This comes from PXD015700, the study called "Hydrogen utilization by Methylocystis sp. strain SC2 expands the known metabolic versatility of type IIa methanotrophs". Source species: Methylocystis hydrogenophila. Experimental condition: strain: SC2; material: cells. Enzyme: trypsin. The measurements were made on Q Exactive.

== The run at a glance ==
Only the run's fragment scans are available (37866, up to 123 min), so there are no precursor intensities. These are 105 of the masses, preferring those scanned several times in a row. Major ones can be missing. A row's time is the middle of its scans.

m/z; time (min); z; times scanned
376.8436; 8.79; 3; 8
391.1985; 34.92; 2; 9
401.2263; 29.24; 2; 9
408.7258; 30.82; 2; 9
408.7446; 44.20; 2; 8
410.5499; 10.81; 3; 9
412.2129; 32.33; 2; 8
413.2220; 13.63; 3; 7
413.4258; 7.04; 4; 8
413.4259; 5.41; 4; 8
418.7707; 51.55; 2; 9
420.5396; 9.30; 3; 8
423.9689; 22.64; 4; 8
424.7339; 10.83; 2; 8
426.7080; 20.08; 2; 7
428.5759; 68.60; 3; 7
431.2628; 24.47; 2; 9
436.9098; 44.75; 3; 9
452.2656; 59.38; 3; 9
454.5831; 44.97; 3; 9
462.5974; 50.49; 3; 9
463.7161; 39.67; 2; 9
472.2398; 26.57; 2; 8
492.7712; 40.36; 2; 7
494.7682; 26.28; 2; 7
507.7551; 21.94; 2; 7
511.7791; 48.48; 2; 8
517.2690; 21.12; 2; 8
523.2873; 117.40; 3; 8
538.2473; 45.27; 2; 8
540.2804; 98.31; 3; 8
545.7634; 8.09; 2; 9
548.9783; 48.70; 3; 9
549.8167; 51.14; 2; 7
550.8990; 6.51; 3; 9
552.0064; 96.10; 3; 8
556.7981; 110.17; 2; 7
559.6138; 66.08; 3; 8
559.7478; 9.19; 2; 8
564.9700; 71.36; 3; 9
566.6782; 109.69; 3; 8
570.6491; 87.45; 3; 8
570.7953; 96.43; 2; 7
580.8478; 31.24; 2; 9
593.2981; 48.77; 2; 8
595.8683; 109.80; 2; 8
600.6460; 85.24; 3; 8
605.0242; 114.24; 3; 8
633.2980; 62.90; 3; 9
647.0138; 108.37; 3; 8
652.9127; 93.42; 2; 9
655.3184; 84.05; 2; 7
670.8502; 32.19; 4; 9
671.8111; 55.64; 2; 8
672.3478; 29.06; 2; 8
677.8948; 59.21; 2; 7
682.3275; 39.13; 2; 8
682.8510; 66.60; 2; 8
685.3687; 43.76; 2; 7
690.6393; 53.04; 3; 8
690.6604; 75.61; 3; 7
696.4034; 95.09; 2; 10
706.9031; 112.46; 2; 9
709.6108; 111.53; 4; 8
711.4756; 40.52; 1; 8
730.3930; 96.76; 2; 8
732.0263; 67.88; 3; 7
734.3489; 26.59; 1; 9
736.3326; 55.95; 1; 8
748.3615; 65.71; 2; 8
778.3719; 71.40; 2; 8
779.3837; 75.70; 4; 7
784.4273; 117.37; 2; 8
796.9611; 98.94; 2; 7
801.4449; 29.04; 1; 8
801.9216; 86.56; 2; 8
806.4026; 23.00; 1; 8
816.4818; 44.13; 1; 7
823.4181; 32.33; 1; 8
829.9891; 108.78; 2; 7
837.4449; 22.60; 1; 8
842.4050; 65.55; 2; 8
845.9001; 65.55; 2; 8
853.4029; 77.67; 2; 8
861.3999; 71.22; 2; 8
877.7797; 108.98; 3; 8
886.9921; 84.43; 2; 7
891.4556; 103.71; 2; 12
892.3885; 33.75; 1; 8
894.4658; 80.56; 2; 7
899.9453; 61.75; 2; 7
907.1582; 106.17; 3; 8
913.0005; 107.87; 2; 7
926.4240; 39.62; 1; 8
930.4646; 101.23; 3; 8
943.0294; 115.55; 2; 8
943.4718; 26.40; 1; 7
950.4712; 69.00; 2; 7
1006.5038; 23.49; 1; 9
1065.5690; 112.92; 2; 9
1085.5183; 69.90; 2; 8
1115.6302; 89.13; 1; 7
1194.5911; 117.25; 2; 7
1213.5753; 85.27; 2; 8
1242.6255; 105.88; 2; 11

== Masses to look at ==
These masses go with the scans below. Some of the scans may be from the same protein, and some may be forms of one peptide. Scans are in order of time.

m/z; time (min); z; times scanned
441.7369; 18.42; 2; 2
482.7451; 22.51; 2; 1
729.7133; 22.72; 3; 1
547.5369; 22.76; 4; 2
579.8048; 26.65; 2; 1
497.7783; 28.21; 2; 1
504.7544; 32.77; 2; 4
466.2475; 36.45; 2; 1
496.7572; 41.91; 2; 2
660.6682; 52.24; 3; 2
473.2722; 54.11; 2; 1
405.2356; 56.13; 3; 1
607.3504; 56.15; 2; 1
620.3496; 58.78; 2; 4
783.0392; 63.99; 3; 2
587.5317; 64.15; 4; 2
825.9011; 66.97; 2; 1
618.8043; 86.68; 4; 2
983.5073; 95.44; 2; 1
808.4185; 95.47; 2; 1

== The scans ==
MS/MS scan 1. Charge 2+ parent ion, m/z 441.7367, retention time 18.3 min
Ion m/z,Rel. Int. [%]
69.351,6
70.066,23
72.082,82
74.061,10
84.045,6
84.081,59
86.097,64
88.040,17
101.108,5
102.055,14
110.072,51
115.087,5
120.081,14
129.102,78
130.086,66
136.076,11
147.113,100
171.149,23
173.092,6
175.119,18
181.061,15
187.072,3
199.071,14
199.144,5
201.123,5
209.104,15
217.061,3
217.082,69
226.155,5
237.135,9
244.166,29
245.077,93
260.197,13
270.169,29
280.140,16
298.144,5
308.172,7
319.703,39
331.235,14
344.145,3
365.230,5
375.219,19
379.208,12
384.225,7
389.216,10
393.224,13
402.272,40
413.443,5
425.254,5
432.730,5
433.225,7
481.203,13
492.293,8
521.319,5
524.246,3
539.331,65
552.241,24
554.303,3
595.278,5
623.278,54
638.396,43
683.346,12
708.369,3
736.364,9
Best match: DEVHAAIK (confidence 0.99)
Protein: Glyceraldehyde-3-phosphate dehydrogenase (gap, A0A3G8M9H6, Methylocystis rosea)
Peaks accounted for:
m/z 72.082: Imm-V
m/z 84.045: Imm-E-H2O
m/z 84.081: Imm-K-NH3
m/z 86.097: Imm-L/I
m/z 88.040: a1
m/z 101.108: Imm-K
m/z 102.055: Imm-E
m/z 110.072: Imm-H
m/z 129.102: y1-H2O
m/z 130.086: y1-NH3
m/z 147.113: y1
m/z 209.104: internal HA
m/z 217.082: a2
m/z 237.135: internal VH
m/z 245.077: b2
m/z 260.197: y2
m/z 270.169: y5++
m/z 280.140: internal HAA
m/z 308.172: internal VHA
m/z 319.703: y6++
m/z 331.235: y3
m/z 344.145: b3
m/z 375.219: y7-H2O++
m/z 379.208: internal VHAA
m/z 384.225: y7++
m/z 393.224: internal HAAI
m/z 402.272: y4
m/z 432.730: precursor-H2O++
m/z 433.225: precursor-NH3++
m/z 481.203: b4
m/z 524.246: a5
m/z 539.331: y5
m/z 552.241: b5
m/z 623.278: b6
m/z 638.396: y6
m/z 708.369: a7
m/z 736.364: b7

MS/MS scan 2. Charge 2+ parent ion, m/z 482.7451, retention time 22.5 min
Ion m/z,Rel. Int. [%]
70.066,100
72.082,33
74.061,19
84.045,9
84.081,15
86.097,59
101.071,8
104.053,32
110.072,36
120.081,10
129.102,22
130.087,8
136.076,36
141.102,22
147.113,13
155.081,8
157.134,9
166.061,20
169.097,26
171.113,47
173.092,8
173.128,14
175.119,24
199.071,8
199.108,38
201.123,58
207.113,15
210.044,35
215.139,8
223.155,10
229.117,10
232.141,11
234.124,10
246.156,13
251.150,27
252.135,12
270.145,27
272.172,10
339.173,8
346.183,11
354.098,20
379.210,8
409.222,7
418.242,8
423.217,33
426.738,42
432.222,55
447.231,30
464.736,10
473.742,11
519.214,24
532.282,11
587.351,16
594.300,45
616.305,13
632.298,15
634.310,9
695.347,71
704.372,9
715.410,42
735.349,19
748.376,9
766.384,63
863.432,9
Best match: TPATFTGNR (confidence 0.99)
Protein: glycine dehydrogenase (aminomethyl-transferring) (F7D13_08910, A0ABX6EH87, Methylocystis rosea)
Peaks accounted for:
m/z 70.066: Imm-P
m/z 74.061: a1
m/z 120.081: Imm-F
m/z 141.102: internal PA-CO
m/z 155.081: internal AT-H2O
m/z 169.097: internal PA
m/z 171.113: a2
m/z 173.092: internal AT
m/z 175.119: y1
m/z 199.108: b2
m/z 252.135: b3-H2O
m/z 270.145: b3
m/z 339.173: y6-H2O++
m/z 346.183: y3
m/z 423.217: y8-H2O++
m/z 432.222: y8++
m/z 447.231: y4
m/z 473.742: precursor-H2O++
m/z 594.300: y5
m/z 695.347: y6
m/z 748.376: y7-H2O
m/z 766.384: y7
m/z 863.432: y8

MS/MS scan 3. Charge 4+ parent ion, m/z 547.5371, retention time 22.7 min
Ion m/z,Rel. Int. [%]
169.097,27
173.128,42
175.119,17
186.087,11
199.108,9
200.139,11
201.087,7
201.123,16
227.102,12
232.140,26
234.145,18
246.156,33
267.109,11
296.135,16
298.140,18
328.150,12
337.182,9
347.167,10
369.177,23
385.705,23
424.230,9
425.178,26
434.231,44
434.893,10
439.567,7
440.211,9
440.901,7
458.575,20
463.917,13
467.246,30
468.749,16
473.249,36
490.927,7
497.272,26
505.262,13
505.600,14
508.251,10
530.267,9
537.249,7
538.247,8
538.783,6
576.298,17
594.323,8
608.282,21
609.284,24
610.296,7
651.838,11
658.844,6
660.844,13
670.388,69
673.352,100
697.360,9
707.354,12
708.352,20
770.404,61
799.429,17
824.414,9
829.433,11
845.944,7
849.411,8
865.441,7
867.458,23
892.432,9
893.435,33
Best match: not identified

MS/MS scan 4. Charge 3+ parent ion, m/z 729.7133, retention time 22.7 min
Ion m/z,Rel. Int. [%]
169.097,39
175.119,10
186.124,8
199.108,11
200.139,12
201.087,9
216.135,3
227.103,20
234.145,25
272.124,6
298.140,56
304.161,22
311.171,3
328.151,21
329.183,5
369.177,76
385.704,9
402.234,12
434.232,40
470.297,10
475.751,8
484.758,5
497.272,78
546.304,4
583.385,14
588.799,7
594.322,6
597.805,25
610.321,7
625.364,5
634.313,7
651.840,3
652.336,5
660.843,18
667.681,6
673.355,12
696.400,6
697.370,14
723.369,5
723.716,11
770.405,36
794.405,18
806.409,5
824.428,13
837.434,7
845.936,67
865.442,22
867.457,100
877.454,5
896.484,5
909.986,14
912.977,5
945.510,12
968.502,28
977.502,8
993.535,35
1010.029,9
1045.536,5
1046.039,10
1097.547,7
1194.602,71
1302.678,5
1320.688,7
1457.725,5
Best match: none found

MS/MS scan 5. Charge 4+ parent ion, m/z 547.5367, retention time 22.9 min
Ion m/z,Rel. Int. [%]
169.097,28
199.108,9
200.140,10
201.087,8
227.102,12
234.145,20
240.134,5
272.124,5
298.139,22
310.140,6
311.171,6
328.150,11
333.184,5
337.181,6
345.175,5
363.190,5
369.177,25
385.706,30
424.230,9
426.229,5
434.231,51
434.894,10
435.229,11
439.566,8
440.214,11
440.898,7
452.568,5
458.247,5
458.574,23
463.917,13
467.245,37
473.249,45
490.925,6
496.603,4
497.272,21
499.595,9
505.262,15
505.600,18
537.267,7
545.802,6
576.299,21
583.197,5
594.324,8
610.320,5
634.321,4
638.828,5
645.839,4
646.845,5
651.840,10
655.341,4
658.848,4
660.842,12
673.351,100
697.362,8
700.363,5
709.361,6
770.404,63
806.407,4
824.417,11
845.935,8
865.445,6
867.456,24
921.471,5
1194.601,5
Best match: AEAPKAEAPKPAP(+15.99)AETPAEPAK (confidence 0.25); else AEAPKAEAPKP(+15.99)APAETPAEPAK (confidence 0.10)
Localization is not certain.
Protein: Endolytic murein transglycosylase (mltG, A0A9W6GQS6, Methylocystis echinoides), if the peptide is right
Peaks accounted for (top candidate):
m/z 200.140: y2-H2O
m/z 201.087: b2
m/z 240.134: b5-H2O++
m/z 272.124: b3
m/z 298.139: internal EAP
m/z 310.140: internal ETP-H2O
m/z 328.150: internal ETP
m/z 369.177: b4
m/z 497.272: b5
m/z 545.802: b11++
m/z 594.324: y6-H2O
m/z 824.417: y8-H2O
m/z 845.935: y17++
m/z 865.445: b9
m/z 1194.601: y12

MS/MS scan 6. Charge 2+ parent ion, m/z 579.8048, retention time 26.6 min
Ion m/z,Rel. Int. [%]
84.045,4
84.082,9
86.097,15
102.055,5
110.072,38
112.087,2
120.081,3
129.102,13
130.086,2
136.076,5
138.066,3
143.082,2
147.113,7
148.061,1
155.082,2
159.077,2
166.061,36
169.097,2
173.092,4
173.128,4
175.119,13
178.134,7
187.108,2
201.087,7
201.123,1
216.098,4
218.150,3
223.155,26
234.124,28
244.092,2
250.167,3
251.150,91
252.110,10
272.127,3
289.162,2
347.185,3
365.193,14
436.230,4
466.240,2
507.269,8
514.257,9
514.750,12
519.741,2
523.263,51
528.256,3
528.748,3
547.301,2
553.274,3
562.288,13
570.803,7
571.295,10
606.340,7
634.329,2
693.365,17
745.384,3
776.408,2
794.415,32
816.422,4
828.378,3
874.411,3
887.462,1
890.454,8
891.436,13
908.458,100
Best match: LHNTSVAFNR (confidence 0.99)
Protein: Carbon-nitrogen hydrolase family protein (EHO51_00815, A0A3G8M0C4, Methylocystis rosea)
Peaks accounted for:
m/z 86.097: Imm-L/I
m/z 110.072: Imm-H
m/z 112.087: Imm-R-NH3
m/z 120.081: Imm-F
m/z 169.097: internal SV-H2O
m/z 175.119: y1
m/z 187.108: internal SV
m/z 216.098: internal NT
m/z 223.155: a2
m/z 251.150: b2
m/z 252.110: internal HN
m/z 289.162: y2
m/z 347.185: y6++
m/z 365.193: b3
m/z 436.230: y3
m/z 466.240: b4
m/z 507.269: y4
m/z 514.257: y9-H2O++
m/z 514.750: y9-NH3++
m/z 523.263: y9++
m/z 553.274: b5
m/z 570.803: precursor-H2O++
m/z 571.295: precursor-NH3++
m/z 606.340: y5
m/z 634.329: b6-H2O
m/z 693.365: y6
m/z 776.408: y7-H2O
m/z 794.415: y7
m/z 890.454: y8-H2O
m/z 891.436: y8-NH3
m/z 908.458: y8

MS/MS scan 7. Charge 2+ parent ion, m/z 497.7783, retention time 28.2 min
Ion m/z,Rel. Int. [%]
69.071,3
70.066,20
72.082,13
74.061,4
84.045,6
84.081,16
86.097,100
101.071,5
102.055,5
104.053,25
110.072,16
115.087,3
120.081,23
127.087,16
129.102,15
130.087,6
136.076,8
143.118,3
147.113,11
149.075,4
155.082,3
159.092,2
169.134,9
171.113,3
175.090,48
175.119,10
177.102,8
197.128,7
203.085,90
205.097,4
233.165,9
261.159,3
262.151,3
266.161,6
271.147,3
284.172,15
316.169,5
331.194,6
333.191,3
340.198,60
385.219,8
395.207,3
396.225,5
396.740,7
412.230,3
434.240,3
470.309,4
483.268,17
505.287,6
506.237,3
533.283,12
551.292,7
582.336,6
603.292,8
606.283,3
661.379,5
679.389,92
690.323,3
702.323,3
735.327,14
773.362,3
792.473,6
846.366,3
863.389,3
Best match: AMIPVAQHK (confidence 0.99)
Protein: Carbon-nitrogen hydrolase family protein (EHO51_00815, A0A3G8M0C4, Methylocystis rosea)
Peaks accounted for:
m/z 70.066: Imm-P
m/z 72.082: Imm-V
m/z 84.045: Imm-Q-NH3
m/z 84.081: Imm-K-NH3
m/z 86.097: Imm-L/I
m/z 101.071: Imm-Q
m/z 104.053: Imm-M
m/z 110.072: Imm-H
m/z 129.102: y1-H2O
m/z 130.087: y1-NH3
m/z 143.118: internal VA-CO
m/z 147.113: y1
m/z 169.134: internal PV-CO
m/z 171.113: internal VA
m/z 175.090: a2
m/z 197.128: internal PV
m/z 203.085: b2
m/z 266.161: y2-H2O
m/z 284.172: y2
m/z 316.169: b3
m/z 340.198: y6++
m/z 395.207: b4-H2O
m/z 396.225: internal PVAQ
m/z 396.740: y7++
m/z 412.230: y3
m/z 483.268: y4
m/z 533.283: internal PVAQH
m/z 582.336: y5
m/z 679.389: y6
m/z 792.473: y7

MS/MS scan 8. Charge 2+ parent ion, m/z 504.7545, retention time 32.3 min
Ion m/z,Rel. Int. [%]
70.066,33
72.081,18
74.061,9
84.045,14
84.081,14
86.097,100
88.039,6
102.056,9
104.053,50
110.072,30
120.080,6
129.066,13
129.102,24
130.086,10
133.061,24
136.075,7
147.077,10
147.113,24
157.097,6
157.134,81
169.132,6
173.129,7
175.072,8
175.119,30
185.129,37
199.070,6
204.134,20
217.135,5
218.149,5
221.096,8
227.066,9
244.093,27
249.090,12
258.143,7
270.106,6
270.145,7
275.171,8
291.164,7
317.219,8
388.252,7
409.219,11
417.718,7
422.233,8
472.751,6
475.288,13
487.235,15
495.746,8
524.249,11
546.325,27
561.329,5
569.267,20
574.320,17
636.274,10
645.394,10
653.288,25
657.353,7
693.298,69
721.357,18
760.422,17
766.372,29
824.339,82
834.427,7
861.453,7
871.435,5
Best match: M(+15.99)TDVASAIGK (confidence 0.99)
Protein: Glyceraldehyde-3-phosphate dehydrogenase (gap, A0A3G8M9H6, Methylocystis rosea)
Peaks accounted for:
m/z 72.081: Imm-V
m/z 74.061: Imm-T
m/z 84.081: Imm-K-NH3
m/z 86.097: Imm-L/I
m/z 88.039: Imm-D
m/z 104.053: Imm-M
m/z 129.102: y1-H2O
m/z 130.086: y1-NH3
m/z 147.113: y1
m/z 204.134: y2
m/z 221.096: a2
m/z 249.090: b2
m/z 258.143: internal VAS
m/z 317.219: y3
m/z 388.252: y4
m/z 422.233: y9-H2O++
m/z 475.288: y5
m/z 495.746: precursor-H2O++
m/z 546.325: y6
m/z 645.394: y7
m/z 760.422: y8

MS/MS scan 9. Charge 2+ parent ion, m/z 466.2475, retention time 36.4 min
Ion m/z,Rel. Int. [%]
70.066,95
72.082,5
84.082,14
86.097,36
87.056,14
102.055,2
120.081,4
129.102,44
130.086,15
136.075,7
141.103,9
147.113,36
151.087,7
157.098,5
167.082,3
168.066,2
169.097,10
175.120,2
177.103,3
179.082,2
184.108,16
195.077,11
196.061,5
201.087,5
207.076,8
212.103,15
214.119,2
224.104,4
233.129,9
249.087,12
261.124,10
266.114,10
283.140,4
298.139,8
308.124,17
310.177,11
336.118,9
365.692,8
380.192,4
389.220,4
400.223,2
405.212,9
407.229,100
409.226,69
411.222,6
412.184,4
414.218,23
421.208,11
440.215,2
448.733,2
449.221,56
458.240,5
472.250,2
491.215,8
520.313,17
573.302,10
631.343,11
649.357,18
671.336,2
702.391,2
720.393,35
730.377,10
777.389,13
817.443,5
Best match: NPAELPYK (confidence 0.99)
Protein: Glyceraldehyde-3-phosphate dehydrogenase (gap, A0A3G8M9H6, Methylocystis rosea)
Peaks accounted for:
m/z 70.066: Imm-P
m/z 84.082: Imm-K-NH3
m/z 86.097: Imm-L/I
m/z 87.056: a1
m/z 102.055: Imm-E
m/z 129.102: y1-H2O
m/z 130.086: y1-NH3
m/z 136.075: Imm-Y
m/z 141.103: internal PA-CO
m/z 147.113: y1
m/z 169.097: internal PA
m/z 184.108: a2
m/z 195.077: b2-NH3
m/z 201.087: internal AE
m/z 212.103: b2
m/z 233.129: internal PY-CO
m/z 261.124: internal PY
m/z 266.114: b3-NH3
m/z 283.140: b3
m/z 298.139: internal PAE
m/z 310.177: y2
m/z 389.220: y3-H2O
m/z 400.223: y7-H2O++
m/z 407.229: y3
m/z 409.226: y7++
m/z 411.222: internal PAEL
m/z 412.184: b4
m/z 520.313: y4
m/z 631.343: y5-H2O
m/z 649.357: y5
m/z 671.336: internal PAELPY
m/z 720.393: y6
m/z 817.443: y7
Probable co-eluting peptide: GVGFTEAPR (2+, m/z 467.24): b2 157.098, y1 175.120, b3 214.119, y4 472.250, y5 573.302, y7 777.389

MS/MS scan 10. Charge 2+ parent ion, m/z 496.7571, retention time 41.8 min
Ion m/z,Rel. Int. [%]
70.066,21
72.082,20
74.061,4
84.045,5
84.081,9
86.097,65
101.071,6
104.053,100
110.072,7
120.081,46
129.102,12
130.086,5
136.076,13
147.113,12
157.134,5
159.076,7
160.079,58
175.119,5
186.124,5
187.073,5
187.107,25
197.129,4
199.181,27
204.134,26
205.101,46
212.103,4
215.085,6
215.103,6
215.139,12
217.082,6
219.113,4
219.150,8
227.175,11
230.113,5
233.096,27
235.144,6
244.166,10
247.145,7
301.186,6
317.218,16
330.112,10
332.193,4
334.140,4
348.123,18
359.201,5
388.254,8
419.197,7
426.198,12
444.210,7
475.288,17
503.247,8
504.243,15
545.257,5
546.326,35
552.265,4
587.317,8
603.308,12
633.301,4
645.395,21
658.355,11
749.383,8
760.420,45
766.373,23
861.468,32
Relative to scan 8, this peptide measures about 15.99 Da lighter. Shared peaks include scan 8's y1, y2, y3, y4, y5, y6, y7 and y8. Shifted by that mass: that scan's b2 to 233.096.
Best match: MTDVASAIGK (confidence 0.99)
Protein: Glyceraldehyde-3-phosphate dehydrogenase (gap, A0A3G8M9H6, Methylocystis rosea)
Peaks accounted for:
m/z 72.082: Imm-V
m/z 74.061: Imm-T
m/z 84.081: Imm-K-NH3
m/z 86.097: Imm-L/I
m/z 104.053: Imm-M
m/z 129.102: y1-H2O
m/z 130.086: y1-NH3
m/z 147.113: y1
m/z 159.076: internal AS
m/z 186.124: y2-H2O
m/z 187.107: y2-NH3
m/z 204.134: y2
m/z 205.101: a2
m/z 212.103: internal ASA-H2O
m/z 215.085: b2-H2O
m/z 215.103: internal DV
m/z 217.082: internal TD
m/z 230.113: internal ASA
m/z 233.096: b2
m/z 317.218: y3
m/z 330.112: b3-H2O
m/z 348.123: b3
m/z 388.254: y4
m/z 475.288: y5
m/z 546.326: y6
m/z 645.395: y7
m/z 760.420: y8
m/z 861.468: y9
Probable co-eluting peptide: ILYVGDQGK (2+, m/z 496.77): b2 227.175, y3 332.193, y5 504.243, y6 603.308, y7 766.373

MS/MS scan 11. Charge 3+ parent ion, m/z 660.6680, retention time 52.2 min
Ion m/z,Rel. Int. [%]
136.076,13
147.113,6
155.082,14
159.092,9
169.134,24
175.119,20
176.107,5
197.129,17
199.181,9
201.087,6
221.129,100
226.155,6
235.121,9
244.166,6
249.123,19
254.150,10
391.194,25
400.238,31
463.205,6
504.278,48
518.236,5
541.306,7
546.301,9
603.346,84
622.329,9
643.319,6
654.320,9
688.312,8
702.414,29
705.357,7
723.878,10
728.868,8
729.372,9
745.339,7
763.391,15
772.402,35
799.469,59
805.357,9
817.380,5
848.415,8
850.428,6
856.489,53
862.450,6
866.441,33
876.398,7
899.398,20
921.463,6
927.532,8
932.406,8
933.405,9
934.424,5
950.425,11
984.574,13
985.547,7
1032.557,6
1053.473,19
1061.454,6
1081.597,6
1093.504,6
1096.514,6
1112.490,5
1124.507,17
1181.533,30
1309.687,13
Best match: TFSTPHGGGGPGAGPVVLSER (confidence 0.99)
Protein: glycine dehydrogenase (aminomethyl-transferring) (F7D13_08910, A0ABX6EH87, Methylocystis rosea)
Peaks accounted for:
m/z 155.082: internal GP
m/z 169.134: internal PV-CO
m/z 175.119: y1
m/z 197.129: internal PV
m/z 221.129: a2
m/z 235.121: internal PH
m/z 249.123: b2
m/z 254.150: internal GPV
m/z 391.194: y3
m/z 400.238: y7++
m/z 463.205: internal PHGGGG
m/z 504.278: y4
m/z 518.236: b12-H2O++
m/z 541.306: y11++
m/z 603.346: y5
m/z 702.414: y6
m/z 723.878: y16++
m/z 763.391: y17-H2O++
m/z 772.402: y17++
m/z 799.469: y7
m/z 856.489: y8
m/z 866.441: y19++
m/z 899.398: b10
m/z 927.532: y9
m/z 1053.473: b12
m/z 1081.597: y11
m/z 1096.514: a13
m/z 1124.507: b13
m/z 1181.533: b14
m/z 1309.687: y15

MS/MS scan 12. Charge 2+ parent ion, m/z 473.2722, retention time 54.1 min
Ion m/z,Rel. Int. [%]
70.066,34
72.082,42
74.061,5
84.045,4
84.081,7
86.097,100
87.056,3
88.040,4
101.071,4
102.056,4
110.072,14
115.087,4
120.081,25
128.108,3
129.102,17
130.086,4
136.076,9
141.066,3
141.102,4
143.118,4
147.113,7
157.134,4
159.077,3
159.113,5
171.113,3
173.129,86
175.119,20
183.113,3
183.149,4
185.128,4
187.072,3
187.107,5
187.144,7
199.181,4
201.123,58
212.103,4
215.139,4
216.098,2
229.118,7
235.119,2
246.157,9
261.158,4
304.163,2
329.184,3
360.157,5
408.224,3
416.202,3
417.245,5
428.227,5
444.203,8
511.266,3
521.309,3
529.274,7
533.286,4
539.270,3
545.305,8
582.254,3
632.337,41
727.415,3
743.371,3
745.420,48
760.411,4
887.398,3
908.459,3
Best match: SIISQIER (confidence 0.99)
Protein: Transcriptional regulator (LMG27198_37220, A0A9W6LTH1, Methylocystis echinoides)
Peaks accounted for:
m/z 84.045: Imm-E-H2O
m/z 86.097: Imm-L/I
m/z 101.071: Imm-Q
m/z 102.056: Imm-E
m/z 173.129: a2
m/z 175.119: y1
m/z 183.113: b2-H2O
m/z 201.123: b2
m/z 216.098: internal SQ
m/z 304.163: y2
m/z 329.184: internal ISQ
m/z 417.245: y3
m/z 545.305: y4
m/z 632.337: y5
m/z 727.415: y6-H2O
m/z 745.420: y6

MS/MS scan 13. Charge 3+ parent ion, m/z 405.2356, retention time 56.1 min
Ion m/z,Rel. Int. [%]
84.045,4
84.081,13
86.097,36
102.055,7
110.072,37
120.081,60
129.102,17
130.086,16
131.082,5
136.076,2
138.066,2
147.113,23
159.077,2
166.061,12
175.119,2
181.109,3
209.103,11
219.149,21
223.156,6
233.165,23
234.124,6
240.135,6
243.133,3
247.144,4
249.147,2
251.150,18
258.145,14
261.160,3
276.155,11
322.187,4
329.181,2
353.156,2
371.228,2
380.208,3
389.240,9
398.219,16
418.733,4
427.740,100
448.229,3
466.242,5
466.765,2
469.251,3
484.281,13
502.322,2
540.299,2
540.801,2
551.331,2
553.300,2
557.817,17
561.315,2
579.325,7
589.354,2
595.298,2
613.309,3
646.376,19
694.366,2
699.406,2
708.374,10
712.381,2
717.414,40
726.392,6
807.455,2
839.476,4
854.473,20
Best match: VFIHAGSILEK (confidence 0.99)
Protein: Carbon-nitrogen hydrolase family protein (EHO51_00815, A0A3G8M0C4, Methylocystis rosea)
Peaks accounted for:
m/z 84.045: Imm-E-H2O
m/z 84.081: Imm-K-NH3
m/z 86.097: Imm-L/I
m/z 102.055: Imm-E
m/z 110.072: Imm-H
m/z 120.081: Imm-F
m/z 129.102: y1-H2O
m/z 130.086: y1-NH3
m/z 147.113: y1
m/z 181.109: internal HA-CO
m/z 209.103: internal HA
m/z 219.149: a2
m/z 223.156: internal IH-CO
m/z 233.165: internal FI-CO
m/z 243.133: internal LE
m/z 247.144: b2
m/z 249.147: b4++
m/z 251.150: internal IH
m/z 258.145: y2-H2O
m/z 261.160: internal FI
m/z 276.155: y2
m/z 322.187: internal IHA
m/z 329.181: internal AGSI
m/z 353.156: internal HAGS
m/z 371.228: y3-H2O
m/z 389.240: y3
m/z 398.219: internal FIH
m/z 418.733: y8-H2O++
m/z 427.740: y8++
m/z 484.281: y9++
m/z 502.322: y4
m/z 557.817: y10++
m/z 589.354: y5
m/z 646.376: y6
m/z 694.366: b7-H2O
m/z 699.406: y7-H2O
m/z 712.381: b7
m/z 717.414: y7
m/z 807.455: b8-H2O
m/z 854.473: y8

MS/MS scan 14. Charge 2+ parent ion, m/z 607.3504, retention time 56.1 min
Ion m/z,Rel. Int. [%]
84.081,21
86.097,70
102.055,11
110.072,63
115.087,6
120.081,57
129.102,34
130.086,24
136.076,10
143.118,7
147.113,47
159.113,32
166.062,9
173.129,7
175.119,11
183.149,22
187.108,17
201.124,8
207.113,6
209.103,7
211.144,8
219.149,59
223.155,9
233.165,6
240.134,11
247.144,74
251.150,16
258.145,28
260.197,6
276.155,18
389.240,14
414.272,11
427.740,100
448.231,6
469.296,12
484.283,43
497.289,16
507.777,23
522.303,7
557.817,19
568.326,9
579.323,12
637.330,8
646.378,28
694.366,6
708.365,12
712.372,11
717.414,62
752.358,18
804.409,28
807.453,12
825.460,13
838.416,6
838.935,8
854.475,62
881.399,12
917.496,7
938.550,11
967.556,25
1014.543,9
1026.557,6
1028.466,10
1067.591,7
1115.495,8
The same neutral mass as scan 13, in a different charge state and at about the same time. Recurring here: scan 13's y2, y3, y6, y7, y8, y8++, y9++ and y10++.
Best match: VFIHAGSILEK (confidence 0.99)
Protein: Carbon-nitrogen hydrolase family protein (EHO51_00815, A0A3G8M0C4, Methylocystis rosea)
Peaks accounted for:
m/z 84.081: Imm-K-NH3
m/z 86.097: Imm-L/I
m/z 102.055: Imm-E
m/z 110.072: Imm-H
m/z 120.081: Imm-F
m/z 129.102: y1-H2O
m/z 130.086: y1-NH3
m/z 147.113: y1
m/z 173.129: internal SI-CO
m/z 201.124: internal SI
m/z 209.103: internal HA
m/z 219.149: a2
m/z 223.155: internal IH-CO
m/z 247.144: b2
m/z 251.150: internal IH
m/z 258.145: y2-H2O
m/z 276.155: y2
m/z 389.240: y3
m/z 427.740: y8++
m/z 484.283: y9++
m/z 497.289: b4
m/z 557.817: y10++
m/z 568.326: b5
m/z 646.378: y6
m/z 694.366: b7-H2O
m/z 712.372: b7
m/z 717.414: y7
m/z 807.453: b8-H2O
m/z 825.460: b8
m/z 854.475: y8
m/z 938.550: b9
m/z 967.556: y9
m/z 1067.591: b10

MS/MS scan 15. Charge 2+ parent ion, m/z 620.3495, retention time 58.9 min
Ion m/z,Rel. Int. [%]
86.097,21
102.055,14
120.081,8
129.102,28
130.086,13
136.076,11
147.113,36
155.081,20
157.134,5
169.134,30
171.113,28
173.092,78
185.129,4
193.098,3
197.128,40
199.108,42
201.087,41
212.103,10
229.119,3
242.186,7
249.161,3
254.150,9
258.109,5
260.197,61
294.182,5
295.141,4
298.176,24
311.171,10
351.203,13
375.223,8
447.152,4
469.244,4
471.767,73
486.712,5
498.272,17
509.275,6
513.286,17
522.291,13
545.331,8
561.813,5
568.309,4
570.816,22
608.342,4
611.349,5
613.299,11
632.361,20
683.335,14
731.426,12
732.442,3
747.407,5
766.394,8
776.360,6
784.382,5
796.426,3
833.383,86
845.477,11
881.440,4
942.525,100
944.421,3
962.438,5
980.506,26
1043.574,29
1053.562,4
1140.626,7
Best match: VPTPNVSAVDLK (confidence 0.99)
Protein: Glyceraldehyde-3-phosphate dehydrogenase (gap, A0A3G8M9H6, Methylocystis rosea)
Peaks accounted for:
m/z 86.097: Imm-L/I
m/z 129.102: y1-H2O
m/z 130.086: y1-NH3
m/z 147.113: y1
m/z 169.134: a2
m/z 171.113: internal AV
m/z 197.128: b2
m/z 199.108: internal PT
m/z 212.103: internal PN
m/z 229.119: internal DL
m/z 242.186: y2-H2O
m/z 260.197: y2
m/z 298.176: b3
m/z 311.171: internal PNV
m/z 375.223: y3
m/z 469.244: internal PNVSA
m/z 471.767: y9++
m/z 509.275: b5
m/z 513.286: y10-H2O++
m/z 522.291: y10++
m/z 545.331: y5
m/z 561.813: y11-H2O++
m/z 568.309: internal PNVSAV
m/z 570.816: y11++
m/z 608.342: b6
m/z 611.349: precursor-H2O++
m/z 632.361: y6
m/z 731.426: y7
m/z 845.477: y8
m/z 942.525: y9
m/z 980.506: b10
m/z 1043.574: y10
m/z 1140.626: y11

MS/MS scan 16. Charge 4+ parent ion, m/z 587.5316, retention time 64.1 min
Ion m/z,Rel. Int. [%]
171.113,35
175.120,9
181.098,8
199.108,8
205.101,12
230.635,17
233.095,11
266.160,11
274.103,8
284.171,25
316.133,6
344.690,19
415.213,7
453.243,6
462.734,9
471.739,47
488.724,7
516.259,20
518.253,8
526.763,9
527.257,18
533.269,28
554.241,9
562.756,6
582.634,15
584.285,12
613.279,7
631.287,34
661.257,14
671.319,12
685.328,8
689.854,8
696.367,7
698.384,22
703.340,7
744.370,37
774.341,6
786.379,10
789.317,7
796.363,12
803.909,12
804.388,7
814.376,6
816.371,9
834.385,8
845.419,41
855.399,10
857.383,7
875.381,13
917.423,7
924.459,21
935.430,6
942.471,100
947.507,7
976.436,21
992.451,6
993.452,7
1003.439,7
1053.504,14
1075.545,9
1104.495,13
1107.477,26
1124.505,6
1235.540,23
Best match: GIMTTIHSYTGDQPTLDTMHK (confidence 0.90)
Protein: Glyceraldehyde-3-phosphate dehydrogenase (gap, A0A3G8M9H6, Methylocystis rosea)
Peaks accounted for:
m/z 171.113: b2
m/z 181.098: internal PT-H2O
m/z 199.108: internal PT
m/z 205.101: internal MT-CO
m/z 233.095: internal MT
m/z 266.160: y2-H2O
m/z 274.103: internal TGD
m/z 284.171: y2
m/z 415.213: y3
m/z 453.243: internal TTIH
m/z 462.734: y8-H2O++
m/z 471.739: y8++
m/z 516.259: y4
m/z 526.763: y9-H2O++
m/z 527.257: y9-NH3++
m/z 613.279: y5-H2O
m/z 631.287: y5
m/z 744.370: y6
m/z 845.419: y7
m/z 857.383: y15-NH3++
m/z 924.459: y8-H2O
m/z 942.471: y8
m/z 1053.504: y9-NH3

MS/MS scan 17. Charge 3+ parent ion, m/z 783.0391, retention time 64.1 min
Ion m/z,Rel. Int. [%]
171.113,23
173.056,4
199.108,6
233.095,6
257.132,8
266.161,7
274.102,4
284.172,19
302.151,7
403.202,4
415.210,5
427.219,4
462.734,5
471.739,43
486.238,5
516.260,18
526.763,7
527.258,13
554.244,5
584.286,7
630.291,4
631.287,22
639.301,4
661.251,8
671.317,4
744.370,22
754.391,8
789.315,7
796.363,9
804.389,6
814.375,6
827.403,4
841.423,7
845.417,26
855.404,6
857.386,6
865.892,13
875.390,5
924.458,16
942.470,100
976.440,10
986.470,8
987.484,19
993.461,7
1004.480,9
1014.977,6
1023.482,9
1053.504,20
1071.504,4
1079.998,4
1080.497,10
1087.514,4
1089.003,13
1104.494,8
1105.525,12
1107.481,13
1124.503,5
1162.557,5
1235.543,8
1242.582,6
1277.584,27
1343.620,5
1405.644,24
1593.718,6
Same neutral mass as scan 16, in a different charge state and at about the same time. Shared peaks include scan 16's y2, y3, y4, y5, y6, y7, y8 and y8++.
Best match: GIMTTIHSYTGDQPTLDTMHK (confidence 0.99)
Protein: Glyceraldehyde-3-phosphate dehydrogenase (gap, A0A3G8M9H6, Methylocystis rosea)
Peaks accounted for:
m/z 171.113: b2
m/z 173.056: internal GD
m/z 199.108: internal PT
m/z 233.095: internal MT
m/z 266.161: y2-H2O
m/z 274.102: internal TGD
m/z 284.172: y2
m/z 302.151: b3
m/z 403.202: b4
m/z 415.210: y3
m/z 427.219: internal PTLD
m/z 462.734: y8-H2O++
m/z 471.739: y8++
m/z 486.238: b5-H2O
m/z 516.260: y4
m/z 526.763: y9-H2O++
m/z 527.258: y9-NH3++
m/z 630.291: b12-H2O++
m/z 631.287: y5
m/z 639.301: b12++
m/z 744.370: y6
m/z 754.391: b7
m/z 827.403: y7-H2O
m/z 841.423: b8
m/z 845.417: y7
m/z 857.386: y15-NH3++
m/z 865.892: y15++
m/z 924.458: y8-H2O
m/z 942.470: y8
m/z 986.470: b9-H2O
m/z 1004.480: b9
m/z 1014.977: y18-NH3++
m/z 1023.482: y18++
m/z 1053.504: y9-NH3
m/z 1079.998: y19-H2O++
m/z 1080.497: y19-NH3++
m/z 1087.514: b10-H2O
m/z 1089.003: y19++
m/z 1105.525: b10
m/z 1162.557: b11
m/z 1242.582: y11
m/z 1277.584: b12
m/z 1343.620: y12
m/z 1405.644: b13
m/z 1593.718: y14

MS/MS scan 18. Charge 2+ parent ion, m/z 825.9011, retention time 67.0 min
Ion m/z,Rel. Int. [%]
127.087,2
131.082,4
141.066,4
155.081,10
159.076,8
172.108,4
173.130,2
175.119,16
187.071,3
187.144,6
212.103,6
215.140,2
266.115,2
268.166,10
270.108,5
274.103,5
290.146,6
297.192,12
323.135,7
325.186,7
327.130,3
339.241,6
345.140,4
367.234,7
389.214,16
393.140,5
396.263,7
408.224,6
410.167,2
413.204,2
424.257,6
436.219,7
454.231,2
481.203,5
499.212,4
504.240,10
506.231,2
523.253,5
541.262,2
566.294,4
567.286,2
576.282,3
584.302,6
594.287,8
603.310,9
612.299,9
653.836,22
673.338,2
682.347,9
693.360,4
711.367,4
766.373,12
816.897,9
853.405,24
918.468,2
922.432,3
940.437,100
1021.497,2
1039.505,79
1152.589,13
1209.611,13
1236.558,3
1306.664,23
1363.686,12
Best match: ASEGPGLVSSYVDVDR (confidence 0.99)
Protein: Carbon-nitrogen hydrolase family protein (EHO51_00815, A0A3G8M0C4, Methylocystis rosea)
Peaks accounted for:
m/z 127.087: internal GP-CO
m/z 131.082: a2
m/z 141.066: b2-H2O
m/z 155.081: internal GP
m/z 159.076: b2
m/z 175.119: y1
m/z 187.071: internal EG
m/z 212.103: internal GPG
m/z 268.166: internal PGL
m/z 270.108: b3-H2O
m/z 274.103: internal SEG
m/z 290.146: y2
m/z 325.186: internal GPGL
m/z 327.130: b4-H2O
m/z 345.140: b4
m/z 367.234: internal PGLV
m/z 389.214: y3
m/z 481.203: b6-H2O
m/z 499.212: b6
m/z 504.240: y4
m/z 584.302: a7
m/z 594.287: b7-H2O
m/z 603.310: y5
m/z 612.299: b7
m/z 653.836: y12++
m/z 673.338: y13-H2O++
m/z 682.347: y13++
m/z 693.360: b8-H2O
m/z 711.367: b8
m/z 766.373: y6
m/z 816.897: precursor-H2O++
m/z 853.405: y7
m/z 922.432: y8-H2O
m/z 940.437: y8
m/z 1021.497: y9-H2O
m/z 1039.505: y9
m/z 1152.589: y10
m/z 1209.611: y11
m/z 1306.664: y12
m/z 1363.686: y13

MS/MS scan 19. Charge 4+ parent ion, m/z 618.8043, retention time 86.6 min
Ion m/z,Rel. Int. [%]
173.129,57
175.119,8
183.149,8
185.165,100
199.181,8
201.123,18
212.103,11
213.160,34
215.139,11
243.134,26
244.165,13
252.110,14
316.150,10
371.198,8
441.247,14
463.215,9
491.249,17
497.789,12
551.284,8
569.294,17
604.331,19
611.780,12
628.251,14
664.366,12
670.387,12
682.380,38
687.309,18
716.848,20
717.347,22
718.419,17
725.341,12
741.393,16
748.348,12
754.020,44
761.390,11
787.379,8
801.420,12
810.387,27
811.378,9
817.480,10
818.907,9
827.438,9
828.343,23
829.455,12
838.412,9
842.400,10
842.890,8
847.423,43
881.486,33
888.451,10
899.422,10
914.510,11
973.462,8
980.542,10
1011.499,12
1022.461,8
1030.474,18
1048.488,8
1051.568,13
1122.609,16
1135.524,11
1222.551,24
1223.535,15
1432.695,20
Best match: LVSIDFNHNPLSSC(+57.02)FHLDQTK (confidence 0.99)
Protein: Glyceraldehyde-3-phosphate dehydrogenase (gap, A0A3G8M9H6, Methylocystis rosea)
Peaks accounted for:
m/z 185.165: a2
m/z 213.160: b2
m/z 316.150: internal SID
m/z 371.198: y6++
m/z 491.249: y4
m/z 569.294: b10++
m/z 604.331: y5
m/z 611.780: y10++
m/z 687.309: y17+++
m/z 716.848: y12++
m/z 717.347: y12++ 13C
m/z 741.393: y6
m/z 754.020: y19+++
m/z 842.400: y14++
m/z 888.451: y7
m/z 899.422: y15++
m/z 1030.474: y17++
m/z 1048.488: y8
m/z 1135.524: y9
m/z 1222.551: y10
m/z 1432.695: y12

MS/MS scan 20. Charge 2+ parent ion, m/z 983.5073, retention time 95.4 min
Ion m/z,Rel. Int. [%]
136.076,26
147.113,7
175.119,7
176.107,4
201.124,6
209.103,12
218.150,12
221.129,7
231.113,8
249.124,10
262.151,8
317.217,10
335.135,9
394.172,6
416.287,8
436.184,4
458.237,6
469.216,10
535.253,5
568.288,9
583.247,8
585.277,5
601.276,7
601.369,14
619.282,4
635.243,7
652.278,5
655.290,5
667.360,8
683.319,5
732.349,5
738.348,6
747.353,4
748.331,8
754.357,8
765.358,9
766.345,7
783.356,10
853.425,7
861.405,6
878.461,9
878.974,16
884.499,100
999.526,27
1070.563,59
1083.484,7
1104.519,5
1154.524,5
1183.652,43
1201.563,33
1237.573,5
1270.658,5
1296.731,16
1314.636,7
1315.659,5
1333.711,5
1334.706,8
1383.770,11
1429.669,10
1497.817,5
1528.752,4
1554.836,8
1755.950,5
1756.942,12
Best match: FTYGNSLIADPWGQVVAK (confidence 0.99)
Protein: Carbon-nitrogen hydrolase family protein (EHO51_00815, A0A3G8M0C4, Methylocystis rosea)
Peaks accounted for:
m/z 136.076: Imm-Y
m/z 147.113: y1
m/z 201.124: y2-NH3
m/z 218.150: y2
m/z 221.129: a2
m/z 231.113: b2-H2O
m/z 249.124: b2
m/z 317.217: y3
m/z 335.135: internal YGN
m/z 394.172: b3-H2O
m/z 416.287: y4
m/z 436.184: internal TYGN
m/z 568.288: internal PWGQV
m/z 583.247: b5
m/z 601.369: y6
m/z 652.278: b6-H2O
m/z 667.360: internal PWGQVV
m/z 765.358: b7-H2O
m/z 766.345: b7-NH3
m/z 884.499: y8
m/z 999.526: y9
m/z 1070.563: y10
m/z 1183.652: y11
m/z 1296.731: y12
m/z 1383.770: y13
m/z 1497.817: y14
m/z 1554.836: y15

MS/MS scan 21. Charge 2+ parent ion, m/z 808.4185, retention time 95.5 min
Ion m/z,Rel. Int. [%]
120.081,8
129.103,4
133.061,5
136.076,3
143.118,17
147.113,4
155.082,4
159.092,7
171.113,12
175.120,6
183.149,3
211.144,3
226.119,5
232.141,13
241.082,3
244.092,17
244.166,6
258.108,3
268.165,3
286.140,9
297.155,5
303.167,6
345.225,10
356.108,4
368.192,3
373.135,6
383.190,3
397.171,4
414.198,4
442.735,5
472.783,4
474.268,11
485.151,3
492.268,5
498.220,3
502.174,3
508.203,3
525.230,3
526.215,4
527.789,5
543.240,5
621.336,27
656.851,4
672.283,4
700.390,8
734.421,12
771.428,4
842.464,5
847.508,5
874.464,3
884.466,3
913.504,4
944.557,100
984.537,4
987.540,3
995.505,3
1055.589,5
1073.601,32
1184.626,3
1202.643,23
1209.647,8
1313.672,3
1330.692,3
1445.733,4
Best match: GLDQEEPLIFEIGR (confidence 0.65); else GLDQEEPLLFEIGR (confidence 0.35)
The sequence fits with Ile and with Leu.
Protein: glycine dehydrogenase (aminomethyl-transferring) (F7D13_08910, A0ABX6EH87, Methylocystis rosea)
Peaks accounted for (top candidate):
m/z 120.081: Imm-F
m/z 143.118: a2
m/z 171.113: b2
m/z 175.120: y1
m/z 183.149: internal PL-CO
m/z 211.144: internal PL
m/z 232.141: y2
m/z 244.092: internal DQ
m/z 258.108: internal QE
m/z 286.140: b3
m/z 345.225: y3
m/z 373.135: internal DQE
m/z 397.171: b4-NH3
m/z 414.198: b4
m/z 472.783: y8++
m/z 474.268: y4
m/z 525.230: b5-H2O
m/z 526.215: b5-NH3
m/z 543.240: b5
m/z 621.336: y5
m/z 656.851: y11-H2O++
m/z 672.283: b6
m/z 734.421: y6
m/z 847.508: y7
m/z 944.557: y8
m/z 995.505: b9
m/z 1055.589: y9-H2O
m/z 1073.601: y9
m/z 1184.626: y10-H2O
m/z 1202.643: y10
m/z 1313.672: y11-NH3
m/z 1330.692: y11
m/z 1445.733: y12

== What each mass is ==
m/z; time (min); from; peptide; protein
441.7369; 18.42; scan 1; DEVHAAIK; gap
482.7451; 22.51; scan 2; TPATFTGNR; glycine dehydrogenase (aminomethyl-transferring) (A0ABX6EH87)
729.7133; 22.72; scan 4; no label; -
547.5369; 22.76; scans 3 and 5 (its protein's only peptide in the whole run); AEAPKAEAPKPAP(+15.99)AETPAEPAK (only a guess); mltG, if the peptide is right (rests on one peptide)
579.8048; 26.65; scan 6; LHNTSVAFNR; Carbon-nitrogen hydrolase family protein (A0A3G8M0C4)
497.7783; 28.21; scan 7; AMIPVAQHK; Carbon-nitrogen hydrolase family protein (A0A3G8M0C4)
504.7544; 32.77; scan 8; M(+15.99)TDVASAIGK; gap
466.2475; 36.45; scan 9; NPAELPYK; gap
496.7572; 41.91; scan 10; MTDVASAIGK; gap
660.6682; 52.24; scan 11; TFSTPHGGGGPGAGPVVLSER; glycine dehydrogenase (aminomethyl-transferring) (A0ABX6EH87)
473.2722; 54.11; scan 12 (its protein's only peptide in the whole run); SIISQIER; Transcriptional regulator (A0A9W6LTH1) (rests on one peptide)
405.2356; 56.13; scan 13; VFIHAGSILEK; Carbon-nitrogen hydrolase family protein (A0A3G8M0C4)
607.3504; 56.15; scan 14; VFIHAGSILEK; Carbon-nitrogen hydrolase family protein (A0A3G8M0C4)
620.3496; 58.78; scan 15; VPTPNVSAVDLK; gap
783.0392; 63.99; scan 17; GIMTTIHSYTGDQPTLDTMHK; gap
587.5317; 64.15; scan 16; GIMTTIHSYTGDQPTLDTMHK; gap
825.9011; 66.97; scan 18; ASEGPGLVSSYVDVDR; Carbon-nitrogen hydrolase family protein (A0A3G8M0C4)
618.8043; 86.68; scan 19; LVSIDFNHNPLSSC(+57.02)FHLDQTK; gap
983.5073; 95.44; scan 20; FTYGNSLIADPWGQVVAK; Carbon-nitrogen hydrolase family protein (A0A3G8M0C4)
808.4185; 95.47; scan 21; GLDQEEPLIFEIGR (I or L uncertain); glycine dehydrogenase (aminomethyl-transferring) (A0ABX6EH87)

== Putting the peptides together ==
- Scans 1, 8, 9, 10, 15, 16, 17 and 19: 6 peptides of Glyceraldehyde-3-phosphate dehydrogenase (gap, A0A3G8M9H6, Methylocystis rosea). These scans cover residues 81-88, 174-194, 235-246, 256-263, 281-301 and 324-333 of its 335 residues.
- Scans 2, 11 and 21: 3 peptides of glycine dehydrogenase (aminomethyl-transferring) (F7D13_08910, A0ABX6EH87, Methylocystis rosea). These scans cover residues 16-38 and 294-314 of its 514 residues.
- Scans 6, 7, 13, 14, 18 and 20: 5 peptides of Carbon-nitrogen hydrolase family protein (EHO51_00815, A0A3G8M0C4, Methylocystis rosea). These scans cover residues 78-88, 95-104, 222-255 and 261-269 of its 274 residues.